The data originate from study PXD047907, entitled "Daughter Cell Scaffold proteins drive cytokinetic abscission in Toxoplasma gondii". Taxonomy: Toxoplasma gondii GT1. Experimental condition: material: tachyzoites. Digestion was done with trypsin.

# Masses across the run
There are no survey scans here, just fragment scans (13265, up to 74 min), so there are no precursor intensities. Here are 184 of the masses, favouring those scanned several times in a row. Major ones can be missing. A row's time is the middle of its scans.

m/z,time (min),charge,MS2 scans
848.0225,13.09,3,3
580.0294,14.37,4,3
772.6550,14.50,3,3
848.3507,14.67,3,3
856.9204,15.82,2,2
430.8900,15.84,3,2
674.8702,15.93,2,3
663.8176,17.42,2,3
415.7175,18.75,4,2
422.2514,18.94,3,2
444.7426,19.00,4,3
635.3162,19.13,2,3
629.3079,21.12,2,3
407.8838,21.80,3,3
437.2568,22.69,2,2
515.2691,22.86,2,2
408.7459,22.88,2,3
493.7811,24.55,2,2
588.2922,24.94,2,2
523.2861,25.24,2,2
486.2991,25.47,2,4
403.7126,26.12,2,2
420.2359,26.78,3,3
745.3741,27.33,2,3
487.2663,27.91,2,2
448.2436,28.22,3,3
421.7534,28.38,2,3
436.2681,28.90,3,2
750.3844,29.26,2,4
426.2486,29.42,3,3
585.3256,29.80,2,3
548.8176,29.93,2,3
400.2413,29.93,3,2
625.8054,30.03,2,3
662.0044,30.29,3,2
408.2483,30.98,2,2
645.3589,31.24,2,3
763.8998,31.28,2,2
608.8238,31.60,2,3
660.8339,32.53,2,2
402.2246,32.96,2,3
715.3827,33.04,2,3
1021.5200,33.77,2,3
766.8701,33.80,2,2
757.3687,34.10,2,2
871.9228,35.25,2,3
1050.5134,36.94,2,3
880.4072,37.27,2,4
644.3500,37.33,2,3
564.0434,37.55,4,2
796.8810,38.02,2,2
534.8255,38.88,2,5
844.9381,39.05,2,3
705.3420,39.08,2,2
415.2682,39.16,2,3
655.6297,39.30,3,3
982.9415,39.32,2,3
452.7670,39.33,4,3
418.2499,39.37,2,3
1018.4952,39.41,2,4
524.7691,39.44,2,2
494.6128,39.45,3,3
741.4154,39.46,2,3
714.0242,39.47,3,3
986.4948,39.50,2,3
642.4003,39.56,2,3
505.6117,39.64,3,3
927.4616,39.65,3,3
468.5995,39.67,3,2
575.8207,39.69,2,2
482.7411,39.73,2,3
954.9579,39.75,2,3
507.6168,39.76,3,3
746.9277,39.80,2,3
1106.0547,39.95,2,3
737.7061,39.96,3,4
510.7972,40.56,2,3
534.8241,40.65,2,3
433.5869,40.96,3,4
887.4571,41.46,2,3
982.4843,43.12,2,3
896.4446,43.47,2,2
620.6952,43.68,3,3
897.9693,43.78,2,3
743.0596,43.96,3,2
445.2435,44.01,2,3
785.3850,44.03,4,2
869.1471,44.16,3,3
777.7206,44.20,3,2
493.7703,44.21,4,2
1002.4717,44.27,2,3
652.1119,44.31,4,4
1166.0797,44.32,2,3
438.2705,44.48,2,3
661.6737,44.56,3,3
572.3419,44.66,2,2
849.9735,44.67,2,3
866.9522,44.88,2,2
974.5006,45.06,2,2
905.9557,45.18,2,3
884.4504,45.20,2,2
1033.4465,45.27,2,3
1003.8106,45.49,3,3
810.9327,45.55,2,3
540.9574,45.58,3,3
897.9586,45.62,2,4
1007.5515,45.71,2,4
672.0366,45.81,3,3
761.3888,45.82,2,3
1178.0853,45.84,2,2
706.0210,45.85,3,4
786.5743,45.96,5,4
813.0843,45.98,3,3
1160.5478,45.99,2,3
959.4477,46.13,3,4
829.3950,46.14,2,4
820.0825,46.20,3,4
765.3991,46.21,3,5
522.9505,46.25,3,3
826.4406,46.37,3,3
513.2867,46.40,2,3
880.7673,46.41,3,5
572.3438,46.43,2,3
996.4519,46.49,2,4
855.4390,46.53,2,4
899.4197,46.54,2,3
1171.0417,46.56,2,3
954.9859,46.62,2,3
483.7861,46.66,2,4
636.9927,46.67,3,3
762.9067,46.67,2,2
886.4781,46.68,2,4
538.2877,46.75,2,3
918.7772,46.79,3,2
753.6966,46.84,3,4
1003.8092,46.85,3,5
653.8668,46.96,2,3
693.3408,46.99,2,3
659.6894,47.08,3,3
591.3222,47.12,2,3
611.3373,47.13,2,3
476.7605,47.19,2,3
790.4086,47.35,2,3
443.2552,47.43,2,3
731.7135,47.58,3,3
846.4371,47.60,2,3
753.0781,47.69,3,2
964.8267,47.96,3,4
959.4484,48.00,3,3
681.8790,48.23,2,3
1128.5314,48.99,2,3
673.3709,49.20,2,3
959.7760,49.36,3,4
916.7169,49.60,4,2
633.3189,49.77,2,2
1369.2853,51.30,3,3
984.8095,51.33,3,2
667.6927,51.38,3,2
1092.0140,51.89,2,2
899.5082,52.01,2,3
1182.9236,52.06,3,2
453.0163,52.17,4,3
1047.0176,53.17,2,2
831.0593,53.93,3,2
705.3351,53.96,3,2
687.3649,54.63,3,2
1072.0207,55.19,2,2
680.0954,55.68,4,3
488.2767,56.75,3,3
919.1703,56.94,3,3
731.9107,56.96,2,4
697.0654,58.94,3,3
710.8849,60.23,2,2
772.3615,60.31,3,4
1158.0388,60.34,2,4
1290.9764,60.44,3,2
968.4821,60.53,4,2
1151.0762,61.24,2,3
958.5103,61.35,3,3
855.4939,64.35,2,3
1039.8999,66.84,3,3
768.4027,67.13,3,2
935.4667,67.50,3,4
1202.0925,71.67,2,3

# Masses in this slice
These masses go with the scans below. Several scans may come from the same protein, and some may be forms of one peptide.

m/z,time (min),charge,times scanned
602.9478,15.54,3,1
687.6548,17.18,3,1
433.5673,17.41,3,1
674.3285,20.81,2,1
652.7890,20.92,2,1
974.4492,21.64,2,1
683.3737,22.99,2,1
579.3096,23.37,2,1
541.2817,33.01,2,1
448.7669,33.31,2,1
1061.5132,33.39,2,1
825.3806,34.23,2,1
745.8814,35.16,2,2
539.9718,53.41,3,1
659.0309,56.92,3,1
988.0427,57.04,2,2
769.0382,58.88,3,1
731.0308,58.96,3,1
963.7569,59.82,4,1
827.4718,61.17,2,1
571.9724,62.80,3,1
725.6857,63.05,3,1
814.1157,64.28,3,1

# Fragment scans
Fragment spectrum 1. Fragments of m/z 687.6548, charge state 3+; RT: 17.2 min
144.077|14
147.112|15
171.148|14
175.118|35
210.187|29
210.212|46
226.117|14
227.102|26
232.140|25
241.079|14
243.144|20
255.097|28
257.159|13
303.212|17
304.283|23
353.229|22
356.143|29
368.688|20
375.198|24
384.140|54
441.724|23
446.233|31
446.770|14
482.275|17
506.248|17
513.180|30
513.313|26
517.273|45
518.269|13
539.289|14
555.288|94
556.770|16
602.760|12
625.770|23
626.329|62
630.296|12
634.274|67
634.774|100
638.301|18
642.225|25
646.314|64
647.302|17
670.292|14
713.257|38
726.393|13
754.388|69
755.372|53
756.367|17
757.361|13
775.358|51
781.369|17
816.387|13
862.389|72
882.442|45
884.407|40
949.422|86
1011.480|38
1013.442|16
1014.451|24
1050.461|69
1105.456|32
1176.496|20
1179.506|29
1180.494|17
Interpretation: RPVEGSQQETSSEEAAAER
Certainty: almost certain, 99%
Source protein: Uncharacterized protein (TGGT1_276220, S7VW69)
Identified fragments: 175.118 (y1) | 375.198 (y3) | 446.233 (y4) | 517.273 (y5) | 646.314 (y6) | 775.358 (y7) | 862.389 (y8) | 949.422 (y9) | 1050.461 (y10) | 1179.506 (y11) | 353.229 (b3) | 482.275 (b4) | 539.289 (b5) | 626.329 (b6) | 754.388 (b7) | 882.442 (b8) | 441.724 (b8²⁺) | 1011.480 (b9) | 506.248 (b9²⁺) | 556.770 (b10²⁺) | 368.688 (b7-H2O²⁺) | 726.393 (a7)

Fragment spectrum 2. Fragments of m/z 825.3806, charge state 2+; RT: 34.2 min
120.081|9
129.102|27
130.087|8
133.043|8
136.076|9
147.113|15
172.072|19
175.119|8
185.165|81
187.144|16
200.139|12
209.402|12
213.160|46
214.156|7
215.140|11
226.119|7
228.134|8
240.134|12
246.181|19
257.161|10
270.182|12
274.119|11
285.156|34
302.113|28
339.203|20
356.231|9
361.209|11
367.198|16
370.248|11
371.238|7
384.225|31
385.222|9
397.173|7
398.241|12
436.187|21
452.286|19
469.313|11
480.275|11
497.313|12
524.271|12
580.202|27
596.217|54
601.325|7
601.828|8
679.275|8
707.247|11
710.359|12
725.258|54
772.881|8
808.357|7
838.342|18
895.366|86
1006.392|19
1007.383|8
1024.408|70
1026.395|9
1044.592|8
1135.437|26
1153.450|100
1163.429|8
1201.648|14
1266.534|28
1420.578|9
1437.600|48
Interpretation: VLGNIEEGIEC[Carbamidomethyl]C[Carbamidomethyl]EK
Certainty: almost certain, 99%
Source protein: Tetratricopeptide repeat-containing protein (TGGT1_268870, S7WDG7)
Identified fragments: 147.113 (y1) | 436.187 (y3) | 596.217 (y4) | 725.258 (y5) | 838.342 (y6) | 895.366 (y7) | 1024.408 (y8) | 1153.450 (y9) | 1266.534 (y10) | 1437.600 (y12) | 213.160 (b2) | 270.182 (b3) | 384.225 (b4) | 497.313 (b5) | 129.102 (y1-H2O) | 130.087 (y1-NH3) | 707.247 (y5-H2O) | 1006.392 (y8-H2O) | 1007.383 (y8-NH3) | 1135.437 (y9-H2O) | 1420.578 (y12-NH3) | 367.198 (b4-NH3) | 185.165 (a2) | 356.231 (a4) | 469.313 (a5) | 172.072 (internal-GN) | 200.139 (internal-NI-CO) | 228.134 (internal-NI) | 285.156 (internal-LGN) | 398.241 (internal-LGNI) | 133.043 (immonium C(cam))

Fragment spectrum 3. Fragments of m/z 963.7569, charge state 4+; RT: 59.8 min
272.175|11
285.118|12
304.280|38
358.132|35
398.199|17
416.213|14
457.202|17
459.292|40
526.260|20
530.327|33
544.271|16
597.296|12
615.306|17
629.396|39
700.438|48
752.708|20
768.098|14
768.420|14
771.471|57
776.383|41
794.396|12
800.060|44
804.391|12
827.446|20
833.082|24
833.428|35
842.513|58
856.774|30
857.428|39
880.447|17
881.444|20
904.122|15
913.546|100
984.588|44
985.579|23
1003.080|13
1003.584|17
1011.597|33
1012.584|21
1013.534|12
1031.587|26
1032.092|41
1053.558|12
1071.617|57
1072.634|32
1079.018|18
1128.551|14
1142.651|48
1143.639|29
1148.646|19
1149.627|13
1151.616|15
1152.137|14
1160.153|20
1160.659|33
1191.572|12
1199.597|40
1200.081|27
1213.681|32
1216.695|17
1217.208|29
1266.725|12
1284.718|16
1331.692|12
Interpretation: no reliable match

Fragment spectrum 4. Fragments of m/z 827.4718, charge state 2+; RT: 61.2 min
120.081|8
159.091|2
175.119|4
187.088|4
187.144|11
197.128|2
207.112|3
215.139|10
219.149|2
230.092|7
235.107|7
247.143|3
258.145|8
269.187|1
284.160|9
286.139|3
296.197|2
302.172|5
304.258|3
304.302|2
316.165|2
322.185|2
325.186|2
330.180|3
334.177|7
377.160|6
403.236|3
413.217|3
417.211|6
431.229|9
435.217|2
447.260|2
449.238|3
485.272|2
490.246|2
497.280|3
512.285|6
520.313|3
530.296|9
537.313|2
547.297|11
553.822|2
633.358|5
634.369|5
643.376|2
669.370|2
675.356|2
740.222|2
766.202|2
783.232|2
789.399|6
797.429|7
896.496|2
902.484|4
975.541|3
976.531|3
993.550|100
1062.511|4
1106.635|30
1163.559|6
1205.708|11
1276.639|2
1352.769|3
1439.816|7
Interpretation: TLSFVLPVGAFSLFR
Certainty: almost certain, 99%
Source protein: Tetratricopeptide repeat-containing protein (TGGT1_268870, S7WDG7)
Identified fragments: 175.119 (y1) | 322.185 (y2) | 669.370 (y5) | 797.429 (y7) | 896.496 (y8) | 993.550 (y9) | 497.280 (y9²⁺) | 1106.635 (y10) | 553.822 (y10²⁺) | 1205.708 (y11) | 1352.769 (y12) | 1439.816 (y13) | 215.139 (b2) | 302.172 (b3) | 449.238 (b4) | 975.541 (y9-H2O) | 976.531 (y9-NH3) | 197.128 (b2-H2O) | 284.160 (b3-H2O) | 431.229 (b4-H2O) | 530.296 (b5-H2O) | 643.376 (b6-H2O) | 187.144 (a2) | 207.112 (internal-SF-CO) | 219.149 (internal-FV-CO) | 235.107 (internal-SF) | 247.143 (internal-FV) | 316.165 (internal-SFV-H2O) | 325.186 (internal-PVGA) | 334.177 (internal-SFV) | 447.260 (internal-LSFV) | 120.081 (immonium F)

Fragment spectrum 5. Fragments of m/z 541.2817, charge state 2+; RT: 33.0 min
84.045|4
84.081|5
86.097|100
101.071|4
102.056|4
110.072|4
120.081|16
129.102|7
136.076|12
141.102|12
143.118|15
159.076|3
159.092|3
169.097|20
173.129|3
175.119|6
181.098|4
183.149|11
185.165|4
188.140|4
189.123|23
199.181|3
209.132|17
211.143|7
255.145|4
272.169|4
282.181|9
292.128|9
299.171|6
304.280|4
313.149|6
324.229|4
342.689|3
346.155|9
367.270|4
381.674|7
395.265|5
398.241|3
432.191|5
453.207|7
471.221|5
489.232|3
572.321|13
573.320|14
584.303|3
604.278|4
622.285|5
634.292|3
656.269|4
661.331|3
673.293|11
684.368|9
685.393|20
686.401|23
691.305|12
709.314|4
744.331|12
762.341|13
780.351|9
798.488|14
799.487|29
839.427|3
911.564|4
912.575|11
Interpretation: YQSATASALVA
Certainty: almost certain, 99%
Source protein: Ribosomal protein RPS13 (TGGT1_270380, S7V498)
Identified fragments: 189.123 (y2) | 292.128 (b2) | 622.285 (b6) | 709.314 (b7) | 780.351 (b8) | 685.393 (y8-H2O) | 432.191 (b4-H2O) | 604.278 (b6-H2O) | 691.305 (b7-H2O) | 762.341 (b8-H2O) | 84.045 (immonium Q-NH3) | 86.097 (immonium L/I) | 101.071 (immonium Q) | 136.076 (immonium Y)

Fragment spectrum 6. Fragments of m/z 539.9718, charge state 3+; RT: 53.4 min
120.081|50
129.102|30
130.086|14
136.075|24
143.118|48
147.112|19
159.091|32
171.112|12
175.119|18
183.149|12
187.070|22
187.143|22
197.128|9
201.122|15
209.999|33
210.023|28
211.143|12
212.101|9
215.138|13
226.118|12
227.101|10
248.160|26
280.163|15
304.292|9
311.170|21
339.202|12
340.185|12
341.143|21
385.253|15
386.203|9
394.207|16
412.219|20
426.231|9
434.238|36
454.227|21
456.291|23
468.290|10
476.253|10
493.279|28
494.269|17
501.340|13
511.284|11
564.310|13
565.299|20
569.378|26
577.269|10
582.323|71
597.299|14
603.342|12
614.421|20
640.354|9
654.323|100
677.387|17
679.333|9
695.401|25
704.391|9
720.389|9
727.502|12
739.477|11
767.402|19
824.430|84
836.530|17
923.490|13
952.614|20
Interpretation: NPVTVALVGLGYWTK
Certainty: almost certain, 99%
Source protein: Tetratricopeptide repeat-containing protein (TGGT1_268870, S7WDG7)
Identified fragments: 147.112 (y1) | 248.160 (y2) | 434.238 (y3) | 597.299 (y4) | 654.323 (y5) | 767.402 (y6) | 824.430 (y7) | 923.490 (y8) | 212.101 (b2) | 311.170 (b3) | 412.219 (b4) | 511.284 (b5) | 582.323 (b6) | 695.401 (b7) | 129.102 (y1-H2O) | 130.086 (y1-NH3) | 394.207 (b4-H2O) | 493.279 (b5-H2O) | 494.269 (b5-NH3) | 564.310 (b6-H2O) | 565.299 (b6-NH3) | 677.387 (b7-H2O) | 143.118 (internal-VA-CO) | 171.112 (internal-VA) | 197.128 (internal-PV) | 201.122 (internal-VT) | 136.075 (immonium Y) | 159.091 (immonium W)

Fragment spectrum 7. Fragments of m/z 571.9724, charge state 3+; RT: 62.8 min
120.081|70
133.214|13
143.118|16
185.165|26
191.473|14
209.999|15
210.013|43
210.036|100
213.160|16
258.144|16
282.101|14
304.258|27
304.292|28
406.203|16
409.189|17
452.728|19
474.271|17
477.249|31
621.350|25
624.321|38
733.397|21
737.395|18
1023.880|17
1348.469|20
Interpretation: VIFNFLQDLFAMQK
Certainty: highly likely, 90%
Source protein: Tetratricopeptide repeat-containing protein (TGGT1_268870, S7WDG7)
Identified fragments: 477.249 (y4) | 624.321 (y5) | 737.395 (y6) | 213.160 (b2) | 474.271 (b4) | 621.350 (b5) | 258.144 (y2-NH3) | 185.165 (a2) | 409.189 (internal-FNF) | 120.081 (immonium F)

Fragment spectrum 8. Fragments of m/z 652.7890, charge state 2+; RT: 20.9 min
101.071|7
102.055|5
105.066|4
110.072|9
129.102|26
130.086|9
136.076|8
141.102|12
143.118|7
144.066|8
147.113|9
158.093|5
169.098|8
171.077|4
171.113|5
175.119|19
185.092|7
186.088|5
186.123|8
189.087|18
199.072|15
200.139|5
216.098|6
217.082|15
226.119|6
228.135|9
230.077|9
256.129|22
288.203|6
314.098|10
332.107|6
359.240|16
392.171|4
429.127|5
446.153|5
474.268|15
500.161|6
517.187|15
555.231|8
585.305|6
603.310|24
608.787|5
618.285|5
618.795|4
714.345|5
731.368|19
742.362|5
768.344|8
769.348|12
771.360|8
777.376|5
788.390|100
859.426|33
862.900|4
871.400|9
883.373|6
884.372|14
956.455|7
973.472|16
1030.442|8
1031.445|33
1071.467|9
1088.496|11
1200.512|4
Interpretation: DTDNAGQEDALR
Certainty: almost certain, 99%
Source protein: Transcription elongation factor 1 homolog (TGGT1_297730, A0A125YVV4)
Identified fragments: 175.119 (y1) | 288.203 (y2) | 359.240 (y3) | 474.268 (y4) | 603.310 (y5) | 731.368 (y6) | 788.390 (y7) | 859.426 (y8) | 973.472 (y9) | 1088.496 (y10) | 217.082 (b2) | 332.107 (b3) | 446.153 (b4) | 517.187 (b5) | 158.093 (y1-NH3) | 585.305 (y5-H2O) | 714.345 (y6-NH3) | 771.360 (y7-NH3) | 1071.467 (y10-NH3) | 199.072 (b2-H2O) | 314.098 (b3-H2O) | 429.127 (b4-NH3) | 500.161 (b5-NH3) | 189.087 (a2) | 186.088 (internal-NA) | 230.077 (internal-DN) | 101.071 (immonium Q) | 102.055 (immonium E)

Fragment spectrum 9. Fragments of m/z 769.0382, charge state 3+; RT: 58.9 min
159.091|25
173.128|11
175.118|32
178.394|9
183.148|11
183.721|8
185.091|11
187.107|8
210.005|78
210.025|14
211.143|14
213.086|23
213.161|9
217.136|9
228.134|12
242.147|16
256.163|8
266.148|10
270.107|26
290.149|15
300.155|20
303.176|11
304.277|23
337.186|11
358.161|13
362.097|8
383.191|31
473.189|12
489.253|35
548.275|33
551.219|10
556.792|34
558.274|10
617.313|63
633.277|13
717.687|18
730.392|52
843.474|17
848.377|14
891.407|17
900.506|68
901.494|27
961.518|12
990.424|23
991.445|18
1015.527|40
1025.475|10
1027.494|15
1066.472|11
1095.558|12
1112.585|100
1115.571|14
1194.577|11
Interpretation: AAFLDDLEDMAPDGLIQWQR at M+1
Certainty: almost certain, 99%
Source protein: Tetratricopeptide repeat-containing protein (TGGT1_268870, S7WDG7)
Identified fragments: 175.118 (y1) | 303.176 (y2) | 489.253 (y3) | 617.313 (y4) | 730.392 (y5) | 843.474 (y6) | 900.506 (y7) | 1015.527 (y8) | 1112.585 (y9) | 556.792 (y9²⁺) | 290.149 (b3) | 633.277 (b6) | 990.424 (b9) | 1095.558 (y9-NH3) | 548.275 (y9-NH3²⁺) | 185.091 (internal-PD-CO) | 213.086 (internal-PD) | 242.147 (internal-IQ) | 270.107 (internal-PDG) | 358.161 (internal-DLE) | 383.191 (internal-PDGL) | 159.091 (immonium W)

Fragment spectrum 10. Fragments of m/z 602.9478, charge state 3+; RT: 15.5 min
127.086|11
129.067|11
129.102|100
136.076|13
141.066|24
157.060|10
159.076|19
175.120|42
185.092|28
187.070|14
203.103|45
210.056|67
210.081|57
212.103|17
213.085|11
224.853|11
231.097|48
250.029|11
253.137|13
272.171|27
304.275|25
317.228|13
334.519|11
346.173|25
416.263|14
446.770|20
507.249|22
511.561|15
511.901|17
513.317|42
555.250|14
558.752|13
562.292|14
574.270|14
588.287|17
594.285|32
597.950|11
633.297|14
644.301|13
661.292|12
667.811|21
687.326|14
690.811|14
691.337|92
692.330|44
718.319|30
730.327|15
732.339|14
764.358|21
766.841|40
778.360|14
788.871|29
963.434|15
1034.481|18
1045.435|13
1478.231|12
Interpretation: TELEGDKANASPSASSSR
Certainty: highly likely, 90%
Source protein: 16S rRNA (uracil(1498)-N(3))-methyltransferase (TGGT1_209240, S7UIH4)
Identified fragments: 175.120 (y1) | 507.249 (y5) | 594.285 (y6) | 691.337 (y7) | 346.173 (y7²⁺) | 778.360 (y8) | 963.434 (y10) | 1034.481 (y11) | 667.811 (y14²⁺) | 732.339 (y15²⁺) | 788.871 (y16²⁺) | 231.097 (b2) | 558.752 (b11²⁺) | 213.085 (b2-H2O) | 764.358 (b16-H2O²⁺) | 203.103 (a2)

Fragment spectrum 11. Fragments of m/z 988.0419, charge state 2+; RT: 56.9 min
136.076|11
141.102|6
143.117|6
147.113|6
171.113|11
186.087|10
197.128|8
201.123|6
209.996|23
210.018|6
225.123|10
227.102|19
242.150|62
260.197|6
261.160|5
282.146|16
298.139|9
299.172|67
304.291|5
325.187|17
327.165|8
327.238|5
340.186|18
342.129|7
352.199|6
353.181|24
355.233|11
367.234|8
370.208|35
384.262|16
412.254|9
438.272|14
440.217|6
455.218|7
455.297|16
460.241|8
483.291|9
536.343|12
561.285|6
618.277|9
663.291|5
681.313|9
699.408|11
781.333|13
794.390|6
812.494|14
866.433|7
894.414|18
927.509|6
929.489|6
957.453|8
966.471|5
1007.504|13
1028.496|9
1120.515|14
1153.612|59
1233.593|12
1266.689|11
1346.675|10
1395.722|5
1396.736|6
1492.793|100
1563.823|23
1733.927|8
Interpretation: LQGLAPELPEDLYYLIK
Certainty: almost certain, 99%
Source protein: Ribosomal protein RPS13 (TGGT1_270380, S7V498)
Identified fragments: 147.113 (y1) | 260.197 (y2) | 536.343 (y4) | 699.408 (y5) | 812.494 (y6) | 927.509 (y7) | 1153.612 (y9) | 1266.689 (y10) | 1395.722 (y11) | 1492.793 (y12) | 1563.823 (y13) | 1733.927 (y15) | 242.150 (b2) | 299.172 (b3) | 412.254 (b4) | 483.291 (b5) | 225.123 (b2-NH3) | 282.146 (b3-NH3) | 384.262 (a4) | 455.297 (a5) | 143.117 (internal-GL-CO) | 171.113 (internal-GL) | 186.087 (internal-QG) | 227.102 (internal-PE) | 298.139 (internal-APE) | 340.186 (internal-PEL) | 342.129 (internal-PED) | 370.208 (internal-QGLA) | 440.217 (internal-LYY) | 618.277 (internal-PEDLY) | 781.333 (internal-PEDLYY) | 136.076 (immonium Y) | 1396.736 (y11+i)

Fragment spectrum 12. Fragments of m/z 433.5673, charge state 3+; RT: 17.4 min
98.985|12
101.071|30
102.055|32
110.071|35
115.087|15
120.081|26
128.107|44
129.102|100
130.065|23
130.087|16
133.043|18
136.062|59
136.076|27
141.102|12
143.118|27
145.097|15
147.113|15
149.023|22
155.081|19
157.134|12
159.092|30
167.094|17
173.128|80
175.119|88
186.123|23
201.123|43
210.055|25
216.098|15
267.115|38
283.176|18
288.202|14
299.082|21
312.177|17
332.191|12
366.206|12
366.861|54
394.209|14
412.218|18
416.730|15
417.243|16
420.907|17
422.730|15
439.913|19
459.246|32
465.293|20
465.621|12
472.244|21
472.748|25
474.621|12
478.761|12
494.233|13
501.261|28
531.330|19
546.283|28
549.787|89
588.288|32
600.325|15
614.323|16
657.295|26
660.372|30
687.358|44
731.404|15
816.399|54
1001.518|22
Interpretation: VTPGKEVEFHR
Certainty: almost certain, 99%
Source protein: Tetratricopeptide repeat-containing protein (TGGT1_268870, S7WDG7)
Identified fragments: 175.119 (y1) | 312.177 (y2) | 459.246 (y3) | 588.288 (y4) | 687.358 (y5) | 816.399 (y6) | 472.748 (y7²⁺) | 1001.518 (y8) | 501.261 (y8²⁺) | 549.787 (y9²⁺) | 366.861 (y9³⁺) | 201.123 (b2) | 173.128 (a2) | 283.176 (internal-PGK) | 412.218 (internal-PGKE) | 102.055 (immonium E) | 110.071 (immonium H) | 120.081 (immonium F)

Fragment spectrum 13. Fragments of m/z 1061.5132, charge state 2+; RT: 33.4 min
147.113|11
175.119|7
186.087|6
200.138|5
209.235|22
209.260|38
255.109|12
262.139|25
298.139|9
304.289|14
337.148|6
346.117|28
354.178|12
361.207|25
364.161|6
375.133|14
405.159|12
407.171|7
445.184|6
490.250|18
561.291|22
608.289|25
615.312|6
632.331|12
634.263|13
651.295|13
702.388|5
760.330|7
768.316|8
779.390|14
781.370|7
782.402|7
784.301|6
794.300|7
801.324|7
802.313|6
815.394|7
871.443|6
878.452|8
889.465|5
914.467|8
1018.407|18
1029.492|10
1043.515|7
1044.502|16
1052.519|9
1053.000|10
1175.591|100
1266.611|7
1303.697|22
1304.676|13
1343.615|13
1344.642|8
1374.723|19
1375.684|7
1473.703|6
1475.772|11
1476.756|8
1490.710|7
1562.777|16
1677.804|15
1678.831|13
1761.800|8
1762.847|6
Interpretation: ANC[Carbamidomethyl]VDSTAKPEAVFAAEVDK
Certainty: almost certain, 99%
Source protein: rRNA 2'-O-methyltransferase fibrillarin (TGGT1_311430, S7UTZ7)
Identified fragments: 147.113 (y1) | 262.139 (y2) | 361.207 (y3) | 490.250 (y4) | 561.291 (y5) | 632.331 (y6) | 779.390 (y7) | 878.452 (y8) | 1175.591 (y11) | 1303.697 (y12) | 1374.723 (y13) | 1475.772 (y14) | 1562.777 (y15) | 1677.804 (y16) | 186.087 (b2) | 346.117 (b3) | 445.184 (b4) | 1343.615 (b13) | 1490.710 (b14) | 781.370 (b15²⁺) | 1761.800 (b17) | 801.324 (b8-H2O) | 802.313 (b8-NH3) | 1052.519 (p-H2O²⁺) | 1053.000 (p-NH3²⁺) | 200.138 (internal-AK) | 298.139 (internal-PEA) | 375.133 (internal-C[Carbamidomethyl]VD) | 615.312 (internal-PEAVFA)

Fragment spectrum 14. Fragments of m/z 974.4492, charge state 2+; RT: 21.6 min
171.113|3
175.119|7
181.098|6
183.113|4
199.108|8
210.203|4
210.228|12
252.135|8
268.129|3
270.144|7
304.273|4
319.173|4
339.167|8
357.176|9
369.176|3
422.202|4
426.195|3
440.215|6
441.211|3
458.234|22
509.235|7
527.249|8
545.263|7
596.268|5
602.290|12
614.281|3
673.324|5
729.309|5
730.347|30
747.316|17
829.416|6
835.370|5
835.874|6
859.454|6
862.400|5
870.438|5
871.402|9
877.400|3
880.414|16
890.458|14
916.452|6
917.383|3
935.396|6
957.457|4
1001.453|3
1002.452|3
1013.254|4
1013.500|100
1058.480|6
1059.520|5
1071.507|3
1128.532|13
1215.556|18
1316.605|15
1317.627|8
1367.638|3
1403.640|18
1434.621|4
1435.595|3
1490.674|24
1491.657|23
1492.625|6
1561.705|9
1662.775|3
Interpretation: TSPTASSTSDPSVGAGSPGER
Certainty: almost certain, 99%
Source protein: TBC domain-containing protein (TGGT1_289820, S7UPX3)
Identified fragments: 175.119 (y1) | 458.234 (y4) | 602.290 (y6) | 673.324 (y7) | 730.347 (y8) | 829.416 (y9) | 916.452 (y10) | 1013.500 (y11) | 1128.532 (y12) | 1215.556 (y13) | 1316.605 (y14) | 1561.705 (y17) | 1662.775 (y18) | 880.414 (y19²⁺) | 545.263 (b6) | 935.396 (b10) | 1403.640 (b16) | 1490.674 (b17) | 441.211 (y4-NH3) | 871.402 (y19-H2O²⁺) | 268.129 (b3-H2O) | 369.176 (b4-H2O) | 440.215 (b5-H2O) | 527.249 (b6-H2O) | 614.281 (b7-H2O) | 917.383 (b10-H2O) | 171.113 (internal-PT-CO) | 181.098 (internal-PT-H2O) | 199.108 (internal-PT) | 252.135 (internal-PTA-H2O) | 270.144 (internal-PTA) | 357.176 (internal-SPTA)

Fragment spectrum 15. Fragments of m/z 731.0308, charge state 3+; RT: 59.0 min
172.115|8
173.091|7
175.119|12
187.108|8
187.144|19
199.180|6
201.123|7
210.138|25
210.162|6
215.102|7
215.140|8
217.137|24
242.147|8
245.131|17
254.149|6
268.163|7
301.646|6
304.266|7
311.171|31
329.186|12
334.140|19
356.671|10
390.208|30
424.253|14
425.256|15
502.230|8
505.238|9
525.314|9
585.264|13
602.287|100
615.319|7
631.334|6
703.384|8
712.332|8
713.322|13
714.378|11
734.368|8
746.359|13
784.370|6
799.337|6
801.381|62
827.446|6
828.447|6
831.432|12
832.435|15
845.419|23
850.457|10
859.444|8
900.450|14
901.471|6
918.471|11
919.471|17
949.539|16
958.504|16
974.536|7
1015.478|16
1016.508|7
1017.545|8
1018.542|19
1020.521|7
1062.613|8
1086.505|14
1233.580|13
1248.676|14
Interpretation: MLVGMVDVIFADVAQPDQSR
Certainty: almost certain, 99%
Source protein: rRNA 2'-O-methyltransferase fibrillarin (TGGT1_311430, S7UTZ7)
Identified fragments: 175.119 (y1) | 390.208 (y3) | 505.238 (y4) | 602.287 (y5) | 301.646 (y5²⁺) | 801.381 (y7) | 900.450 (y8) | 1015.478 (y9) | 1086.505 (y10) | 1233.580 (y11) | 245.131 (b2) | 631.334 (b6) | 746.359 (b7) | 845.419 (b8) | 958.504 (b9) | 585.264 (y5-NH3) | 712.332 (y6-H2O) | 713.322 (y6-NH3) | 356.671 (y6-H2O²⁺) | 217.137 (a2) | 187.108 (internal-VD-CO) | 215.102 (internal-VD) | 334.140 (internal-FAD)

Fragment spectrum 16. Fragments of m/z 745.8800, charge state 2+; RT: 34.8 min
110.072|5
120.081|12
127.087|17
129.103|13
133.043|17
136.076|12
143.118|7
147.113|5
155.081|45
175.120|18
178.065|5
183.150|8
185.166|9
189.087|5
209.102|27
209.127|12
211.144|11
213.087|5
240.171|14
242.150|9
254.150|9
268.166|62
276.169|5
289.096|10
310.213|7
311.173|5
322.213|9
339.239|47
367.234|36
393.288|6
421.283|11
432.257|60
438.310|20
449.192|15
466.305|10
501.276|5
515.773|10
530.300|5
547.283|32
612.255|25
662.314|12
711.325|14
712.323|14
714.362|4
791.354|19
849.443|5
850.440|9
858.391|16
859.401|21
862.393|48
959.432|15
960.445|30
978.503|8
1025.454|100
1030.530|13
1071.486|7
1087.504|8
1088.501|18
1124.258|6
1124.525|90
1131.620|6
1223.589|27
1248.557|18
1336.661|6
Interpretation: no peptide assigned

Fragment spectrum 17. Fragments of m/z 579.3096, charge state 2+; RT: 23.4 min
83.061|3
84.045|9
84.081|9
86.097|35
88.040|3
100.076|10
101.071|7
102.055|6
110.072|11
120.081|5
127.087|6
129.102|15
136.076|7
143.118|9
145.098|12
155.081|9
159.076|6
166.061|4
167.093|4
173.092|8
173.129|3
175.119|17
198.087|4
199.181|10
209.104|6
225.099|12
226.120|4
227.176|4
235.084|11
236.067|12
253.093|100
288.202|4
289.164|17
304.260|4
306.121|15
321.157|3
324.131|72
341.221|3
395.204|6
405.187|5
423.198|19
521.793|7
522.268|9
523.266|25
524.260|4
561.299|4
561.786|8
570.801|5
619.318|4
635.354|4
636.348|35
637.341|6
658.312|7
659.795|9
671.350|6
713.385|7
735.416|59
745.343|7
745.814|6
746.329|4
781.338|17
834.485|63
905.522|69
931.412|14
Interpretation: DHAVVIGQYR
Certainty: almost certain, 99%
Source protein: rRNA 2'-O-methyltransferase fibrillarin (TGGT1_311430, S7UTZ7)
Identified fragments: 175.119 (y1) | 523.266 (y4) | 636.348 (y5) | 735.416 (y6) | 834.485 (y7) | 905.522 (y8) | 521.793 (y9²⁺) | 253.093 (b2) | 324.131 (b3) | 423.198 (b4) | 522.268 (b5) | 635.354 (b6) | 321.157 (y2-NH3) | 619.318 (y5-NH3) | 235.084 (b2-H2O) | 306.121 (b3-H2O) | 405.187 (b4-H2O) | 88.040 (a1) | 225.099 (a2) | 395.204 (a4) | 209.104 (internal-HA) | 84.045 (immonium Q-NH3) | 86.097 (immonium L/I) | 101.071 (immonium Q) | 110.072 (immonium H) | 136.076 (immonium Y)

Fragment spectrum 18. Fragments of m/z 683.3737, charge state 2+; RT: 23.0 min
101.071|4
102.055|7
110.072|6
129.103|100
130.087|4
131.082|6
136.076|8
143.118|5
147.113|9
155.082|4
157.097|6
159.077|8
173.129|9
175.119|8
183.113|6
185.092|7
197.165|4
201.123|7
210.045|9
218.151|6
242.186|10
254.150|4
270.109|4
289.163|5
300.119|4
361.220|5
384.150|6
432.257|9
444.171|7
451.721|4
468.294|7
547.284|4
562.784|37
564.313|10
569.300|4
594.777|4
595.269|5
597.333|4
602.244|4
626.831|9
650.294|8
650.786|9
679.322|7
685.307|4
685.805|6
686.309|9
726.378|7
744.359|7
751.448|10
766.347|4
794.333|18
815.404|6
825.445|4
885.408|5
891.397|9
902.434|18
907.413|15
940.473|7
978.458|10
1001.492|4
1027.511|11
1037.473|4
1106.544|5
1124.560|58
Interpretation: IKPSDVEEHIAK
Certainty: almost certain, 99%
Source protein: Ribosomal protein RPS13 (TGGT1_270380, S7V498)
Identified fragments: 147.113 (y1) | 218.151 (y2) | 468.294 (y4) | 597.333 (y5) | 726.378 (y6) | 825.445 (y7) | 940.473 (y8) | 1027.511 (y9) | 1124.560 (y10) | 562.784 (y10²⁺) | 626.831 (y11²⁺) | 242.186 (b2) | 129.103 (y1-H2O) | 130.087 (y1-NH3) | 201.123 (y2-NH3) | 1106.544 (y10-H2O) | 300.119 (internal-PSD) | 102.055 (immonium E) | 110.072 (immonium H)

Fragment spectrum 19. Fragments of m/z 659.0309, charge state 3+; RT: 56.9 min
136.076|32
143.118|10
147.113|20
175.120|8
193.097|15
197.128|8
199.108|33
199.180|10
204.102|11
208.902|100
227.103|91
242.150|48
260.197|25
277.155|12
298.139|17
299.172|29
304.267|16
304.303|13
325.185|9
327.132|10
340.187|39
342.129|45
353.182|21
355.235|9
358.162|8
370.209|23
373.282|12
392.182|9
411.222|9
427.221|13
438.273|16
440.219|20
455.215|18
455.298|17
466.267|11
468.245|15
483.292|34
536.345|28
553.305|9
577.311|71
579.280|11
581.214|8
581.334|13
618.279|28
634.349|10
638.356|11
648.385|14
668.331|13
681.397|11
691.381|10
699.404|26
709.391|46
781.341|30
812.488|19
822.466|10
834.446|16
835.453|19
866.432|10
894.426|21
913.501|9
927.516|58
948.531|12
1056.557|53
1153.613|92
The same neutral mass as scan 11, at another charge and at about the same time. The peaks in common include that scan's b5, y1, y2, y4, y5, y6, y7 and y9.
Interpretation: LQGLAPELPEDLYYLIK
Certainty: almost certain, 98%
Source protein: Ribosomal protein RPS13 (TGGT1_270380, S7V498)
Identified fragments: 147.113 (y1) | 260.197 (y2) | 373.282 (y3) | 536.345 (y4) | 699.404 (y5) | 812.488 (y6) | 927.516 (y7) | 1056.557 (y8) | 1153.613 (y9) | 577.311 (y9²⁺) | 242.150 (b2) | 299.172 (b3) | 483.292 (b5) | 709.391 (b7) | 822.466 (b8) | 466.267 (b5-NH3) | 691.381 (b7-H2O) | 455.298 (a5) | 681.397 (a7) | 199.108 (internal-PE-CO) | 227.103 (internal-PE) | 277.155 (internal-LY) | 298.139 (internal-APE) | 327.132 (internal-YY) | 340.187 (internal-PEL) | 342.129 (internal-PED) | 358.162 (internal-EDL) | 370.209 (internal-QGLA) | 392.182 (internal-DLY) | 411.222 (internal-LAPE) | 440.219 (internal-LYY) | 455.215 (internal-LPED) | 553.305 (internal-LYYL) | 618.279 (internal-PEDLY) | 781.341 (internal-PEDLYY) | 136.076 (immonium Y)

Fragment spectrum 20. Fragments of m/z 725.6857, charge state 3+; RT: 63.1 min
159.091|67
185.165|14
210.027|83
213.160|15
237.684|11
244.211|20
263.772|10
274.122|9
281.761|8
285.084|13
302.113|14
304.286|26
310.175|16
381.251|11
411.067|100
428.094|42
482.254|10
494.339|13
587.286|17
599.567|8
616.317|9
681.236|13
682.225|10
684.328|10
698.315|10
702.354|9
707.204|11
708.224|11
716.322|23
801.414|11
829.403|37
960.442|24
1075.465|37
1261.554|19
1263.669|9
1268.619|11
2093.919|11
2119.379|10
Interpretation: VLLC[Carbamidomethyl]ESVLWDMLENYYK
Certainty: almost certain, 99%
Source protein: Tetratricopeptide repeat-containing protein (TGGT1_268870, S7WDG7)
Identified fragments: 310.175 (y2) | 587.286 (y4) | 716.322 (y5) | 829.403 (y6) | 960.442 (y7) | 1075.465 (y8) | 1261.554 (y9) | 213.160 (b2) | 702.354 (b6) | 801.414 (b7) | 698.315 (y5-H2O) | 684.328 (b6-H2O) | 185.165 (a2) | 159.091 (immonium W)

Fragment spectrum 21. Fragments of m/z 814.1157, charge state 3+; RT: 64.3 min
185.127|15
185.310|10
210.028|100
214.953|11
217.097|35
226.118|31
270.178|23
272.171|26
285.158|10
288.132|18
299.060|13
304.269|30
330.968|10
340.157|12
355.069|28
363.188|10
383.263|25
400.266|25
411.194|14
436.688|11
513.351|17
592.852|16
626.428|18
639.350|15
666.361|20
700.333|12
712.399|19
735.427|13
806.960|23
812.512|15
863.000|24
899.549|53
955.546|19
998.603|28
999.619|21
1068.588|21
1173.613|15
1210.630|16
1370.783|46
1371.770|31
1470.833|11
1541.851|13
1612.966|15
Interpretation: FSAPQNALAAVGESVVSWLLKPR
Certainty: almost certain, 99%
Source protein: TBC domain-containing protein (TGGT1_289820, S7UPX3)
Identified fragments: 272.171 (y2) | 400.266 (y3) | 513.351 (y4) | 626.428 (y5) | 812.512 (y6) | 899.549 (y7) | 998.603 (y8) | 592.852 (y10²⁺) | 1370.783 (y12) | 735.427 (y13²⁺) | 863.000 (y16²⁺) | 955.546 (y18²⁺) | 712.399 (y20³⁺) | 217.097 (b2-H2O) | 288.132 (b3-H2O)

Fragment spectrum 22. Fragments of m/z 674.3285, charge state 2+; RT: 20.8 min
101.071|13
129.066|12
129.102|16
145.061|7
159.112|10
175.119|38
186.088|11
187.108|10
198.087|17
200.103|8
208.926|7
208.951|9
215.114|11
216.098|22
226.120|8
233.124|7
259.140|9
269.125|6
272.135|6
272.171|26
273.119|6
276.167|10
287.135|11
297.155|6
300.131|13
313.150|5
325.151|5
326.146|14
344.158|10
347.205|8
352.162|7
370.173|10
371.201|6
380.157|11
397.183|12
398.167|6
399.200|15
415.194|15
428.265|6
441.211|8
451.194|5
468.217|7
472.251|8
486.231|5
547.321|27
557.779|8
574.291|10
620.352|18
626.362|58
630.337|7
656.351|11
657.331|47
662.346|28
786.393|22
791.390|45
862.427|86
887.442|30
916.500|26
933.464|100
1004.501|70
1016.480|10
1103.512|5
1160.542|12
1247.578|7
Interpretation: AGSQAAAEDSLATR
Certainty: almost certain, 99%
Source protein: Tetratricopeptide repeat-containing protein (TGGT1_268870, S7WDG7)
Identified fragments: 175.119 (y1) | 276.167 (y2) | 347.205 (y3) | 547.321 (y5) | 662.346 (y6) | 791.390 (y7) | 862.427 (y8) | 933.464 (y9) | 1004.501 (y10) | 129.066 (b2) | 216.098 (b3) | 344.158 (b4) | 415.194 (b5) | 486.231 (b6) | 259.140 (y2-NH3) | 557.779 (y11-H2O²⁺) | 198.087 (b3-H2O) | 326.146 (b4-H2O) | 397.183 (b5-H2O) | 398.167 (b5-NH3) | 468.217 (b6-H2O) | 101.071 (a2) | 145.061 (internal-GS) | 200.103 (internal-QA) | 269.125 (internal-SQA-H2O) | 273.119 (internal-GSQ) | 287.135 (internal-SQA)

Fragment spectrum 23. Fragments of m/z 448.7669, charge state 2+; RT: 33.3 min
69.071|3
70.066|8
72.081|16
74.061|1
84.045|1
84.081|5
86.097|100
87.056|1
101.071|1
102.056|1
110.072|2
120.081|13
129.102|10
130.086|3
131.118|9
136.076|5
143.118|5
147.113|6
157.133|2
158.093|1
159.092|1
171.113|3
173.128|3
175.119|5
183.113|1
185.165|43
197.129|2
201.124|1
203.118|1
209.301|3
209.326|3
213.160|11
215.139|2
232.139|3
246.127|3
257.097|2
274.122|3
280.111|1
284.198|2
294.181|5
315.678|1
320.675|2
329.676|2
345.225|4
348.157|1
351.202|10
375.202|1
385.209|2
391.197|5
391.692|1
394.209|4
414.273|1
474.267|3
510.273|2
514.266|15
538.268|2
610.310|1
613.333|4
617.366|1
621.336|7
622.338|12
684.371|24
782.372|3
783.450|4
Interpretation: IVAVYGFK
Certainty: almost certain, 99%
Source protein: Tetratricopeptide repeat-containing protein (TGGT1_268870, S7WDG7)
Identified fragments: 147.113 (y1) | 294.181 (y2) | 351.202 (y3) | 514.266 (y4) | 613.333 (y5) | 684.371 (y6) | 213.160 (b2) | 284.198 (b3) | 129.102 (y1-H2O) | 130.086 (y1-NH3) | 185.165 (a2) | 143.118 (internal-VA-CO) | 171.113 (internal-VA) | 391.197 (internal-AVYG) | 72.081 (immonium V) | 84.081 (immonium K-NH3) | 86.097 (immonium L/I) | 120.081 (immonium F) | 136.076 (immonium Y)

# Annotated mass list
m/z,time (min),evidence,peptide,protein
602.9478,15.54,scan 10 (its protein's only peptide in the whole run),TELEGDKANASPSASSSR,16S rRNA (uracil(1498)-N(3))-methyltransferase (S7UIH4) (rests on one peptide)
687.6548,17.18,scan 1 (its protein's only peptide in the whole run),RPVEGSQQETSSEEAAAER,Uncharacterized protein (S7VW69) (rests on one peptide)
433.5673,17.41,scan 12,VTPGKEVEFHR,Tetratricopeptide repeat-containing protein (S7WDG7)
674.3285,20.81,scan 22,AGSQAAAEDSLATR,Tetratricopeptide repeat-containing protein (S7WDG7)
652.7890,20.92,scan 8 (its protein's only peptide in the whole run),DTDNAGQEDALR,Transcription elongation factor 1 homolog (A0A125YVV4) (rests on one peptide)
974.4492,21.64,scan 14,TSPTASSTSDPSVGAGSPGER,TBC domain-containing protein (S7UPX3)
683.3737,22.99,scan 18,IKPSDVEEHIAK,Ribosomal protein RPS13 (S7V498)
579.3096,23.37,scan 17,DHAVVIGQYR,rRNA 2'-O-methyltransferase fibrillarin (S7UTZ7)
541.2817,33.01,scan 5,YQSATASALVA,Ribosomal protein RPS13 (S7V498)
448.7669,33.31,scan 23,IVAVYGFK,Tetratricopeptide repeat-containing protein (S7WDG7)
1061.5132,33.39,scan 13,ANC[Carbamidomethyl]VDSTAKPEAVFAAEVDK,rRNA 2'-O-methyltransferase fibrillarin (S7UTZ7)
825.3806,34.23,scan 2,VLGNIEEGIEC[Carbamidomethyl]C[Carbamidomethyl]EK,Tetratricopeptide repeat-containing protein (S7WDG7)
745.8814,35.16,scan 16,unassigned,-
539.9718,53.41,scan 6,NPVTVALVGLGYWTK,Tetratricopeptide repeat-containing protein (S7WDG7)
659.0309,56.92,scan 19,LQGLAPELPEDLYYLIK,Ribosomal protein RPS13 (S7V498)
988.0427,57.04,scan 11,LQGLAPELPEDLYYLIK,Ribosomal protein RPS13 (S7V498)
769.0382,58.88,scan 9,AAFLDDLEDMAPDGLIQWQR at M+1,Tetratricopeptide repeat-containing protein (S7WDG7)
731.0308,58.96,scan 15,MLVGMVDVIFADVAQPDQSR,rRNA 2'-O-methyltransferase fibrillarin (S7UTZ7)
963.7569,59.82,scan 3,unassigned,-
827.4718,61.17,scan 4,TLSFVLPVGAFSLFR,Tetratricopeptide repeat-containing protein (S7WDG7)
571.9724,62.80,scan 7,VIFNFLQDLFAMQK,Tetratricopeptide repeat-containing protein (S7WDG7)
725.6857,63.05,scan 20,VLLC[Carbamidomethyl]ESVLWDMLENYYK,Tetratricopeptide repeat-containing protein (S7WDG7)
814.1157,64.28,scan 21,FSAPQNALAAVGESVVSWLLKPR,TBC domain-containing protein (S7UPX3)

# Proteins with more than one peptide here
- Scans 2, 4, 6, 7, 9, 12, 20, 22 and 23: 9 peptides of Tetratricopeptide repeat-containing protein (TGGT1_268870, S7WDG7). These scans cover residues 63-79, 108-121, 131-144, 259-269, 347-361, 448-467, 590-603, 626-640 and 655-662 of its 1031 residues.
- Scans 5, 11, 18 and 19: 3 peptides of Ribosomal protein RPS13 (TGGT1_270380, S7V498). These scans cover residues 28-39, 77-93 and 141-151 of its 151 residues.
- Scans 13, 15 and 17: 3 peptides of rRNA 2'-O-methyltransferase fibrillarin (TGGT1_311430, S7UTZ7). These scans cover residues 208-227, 249-268 and 288-297 of its 303 residues.
- Scans 14 and 21: 2 peptides of TBC domain-containing protein (TGGT1_289820, S7UPX3). These scans cover residues 629-651 and 907-927 of its 1047 residues.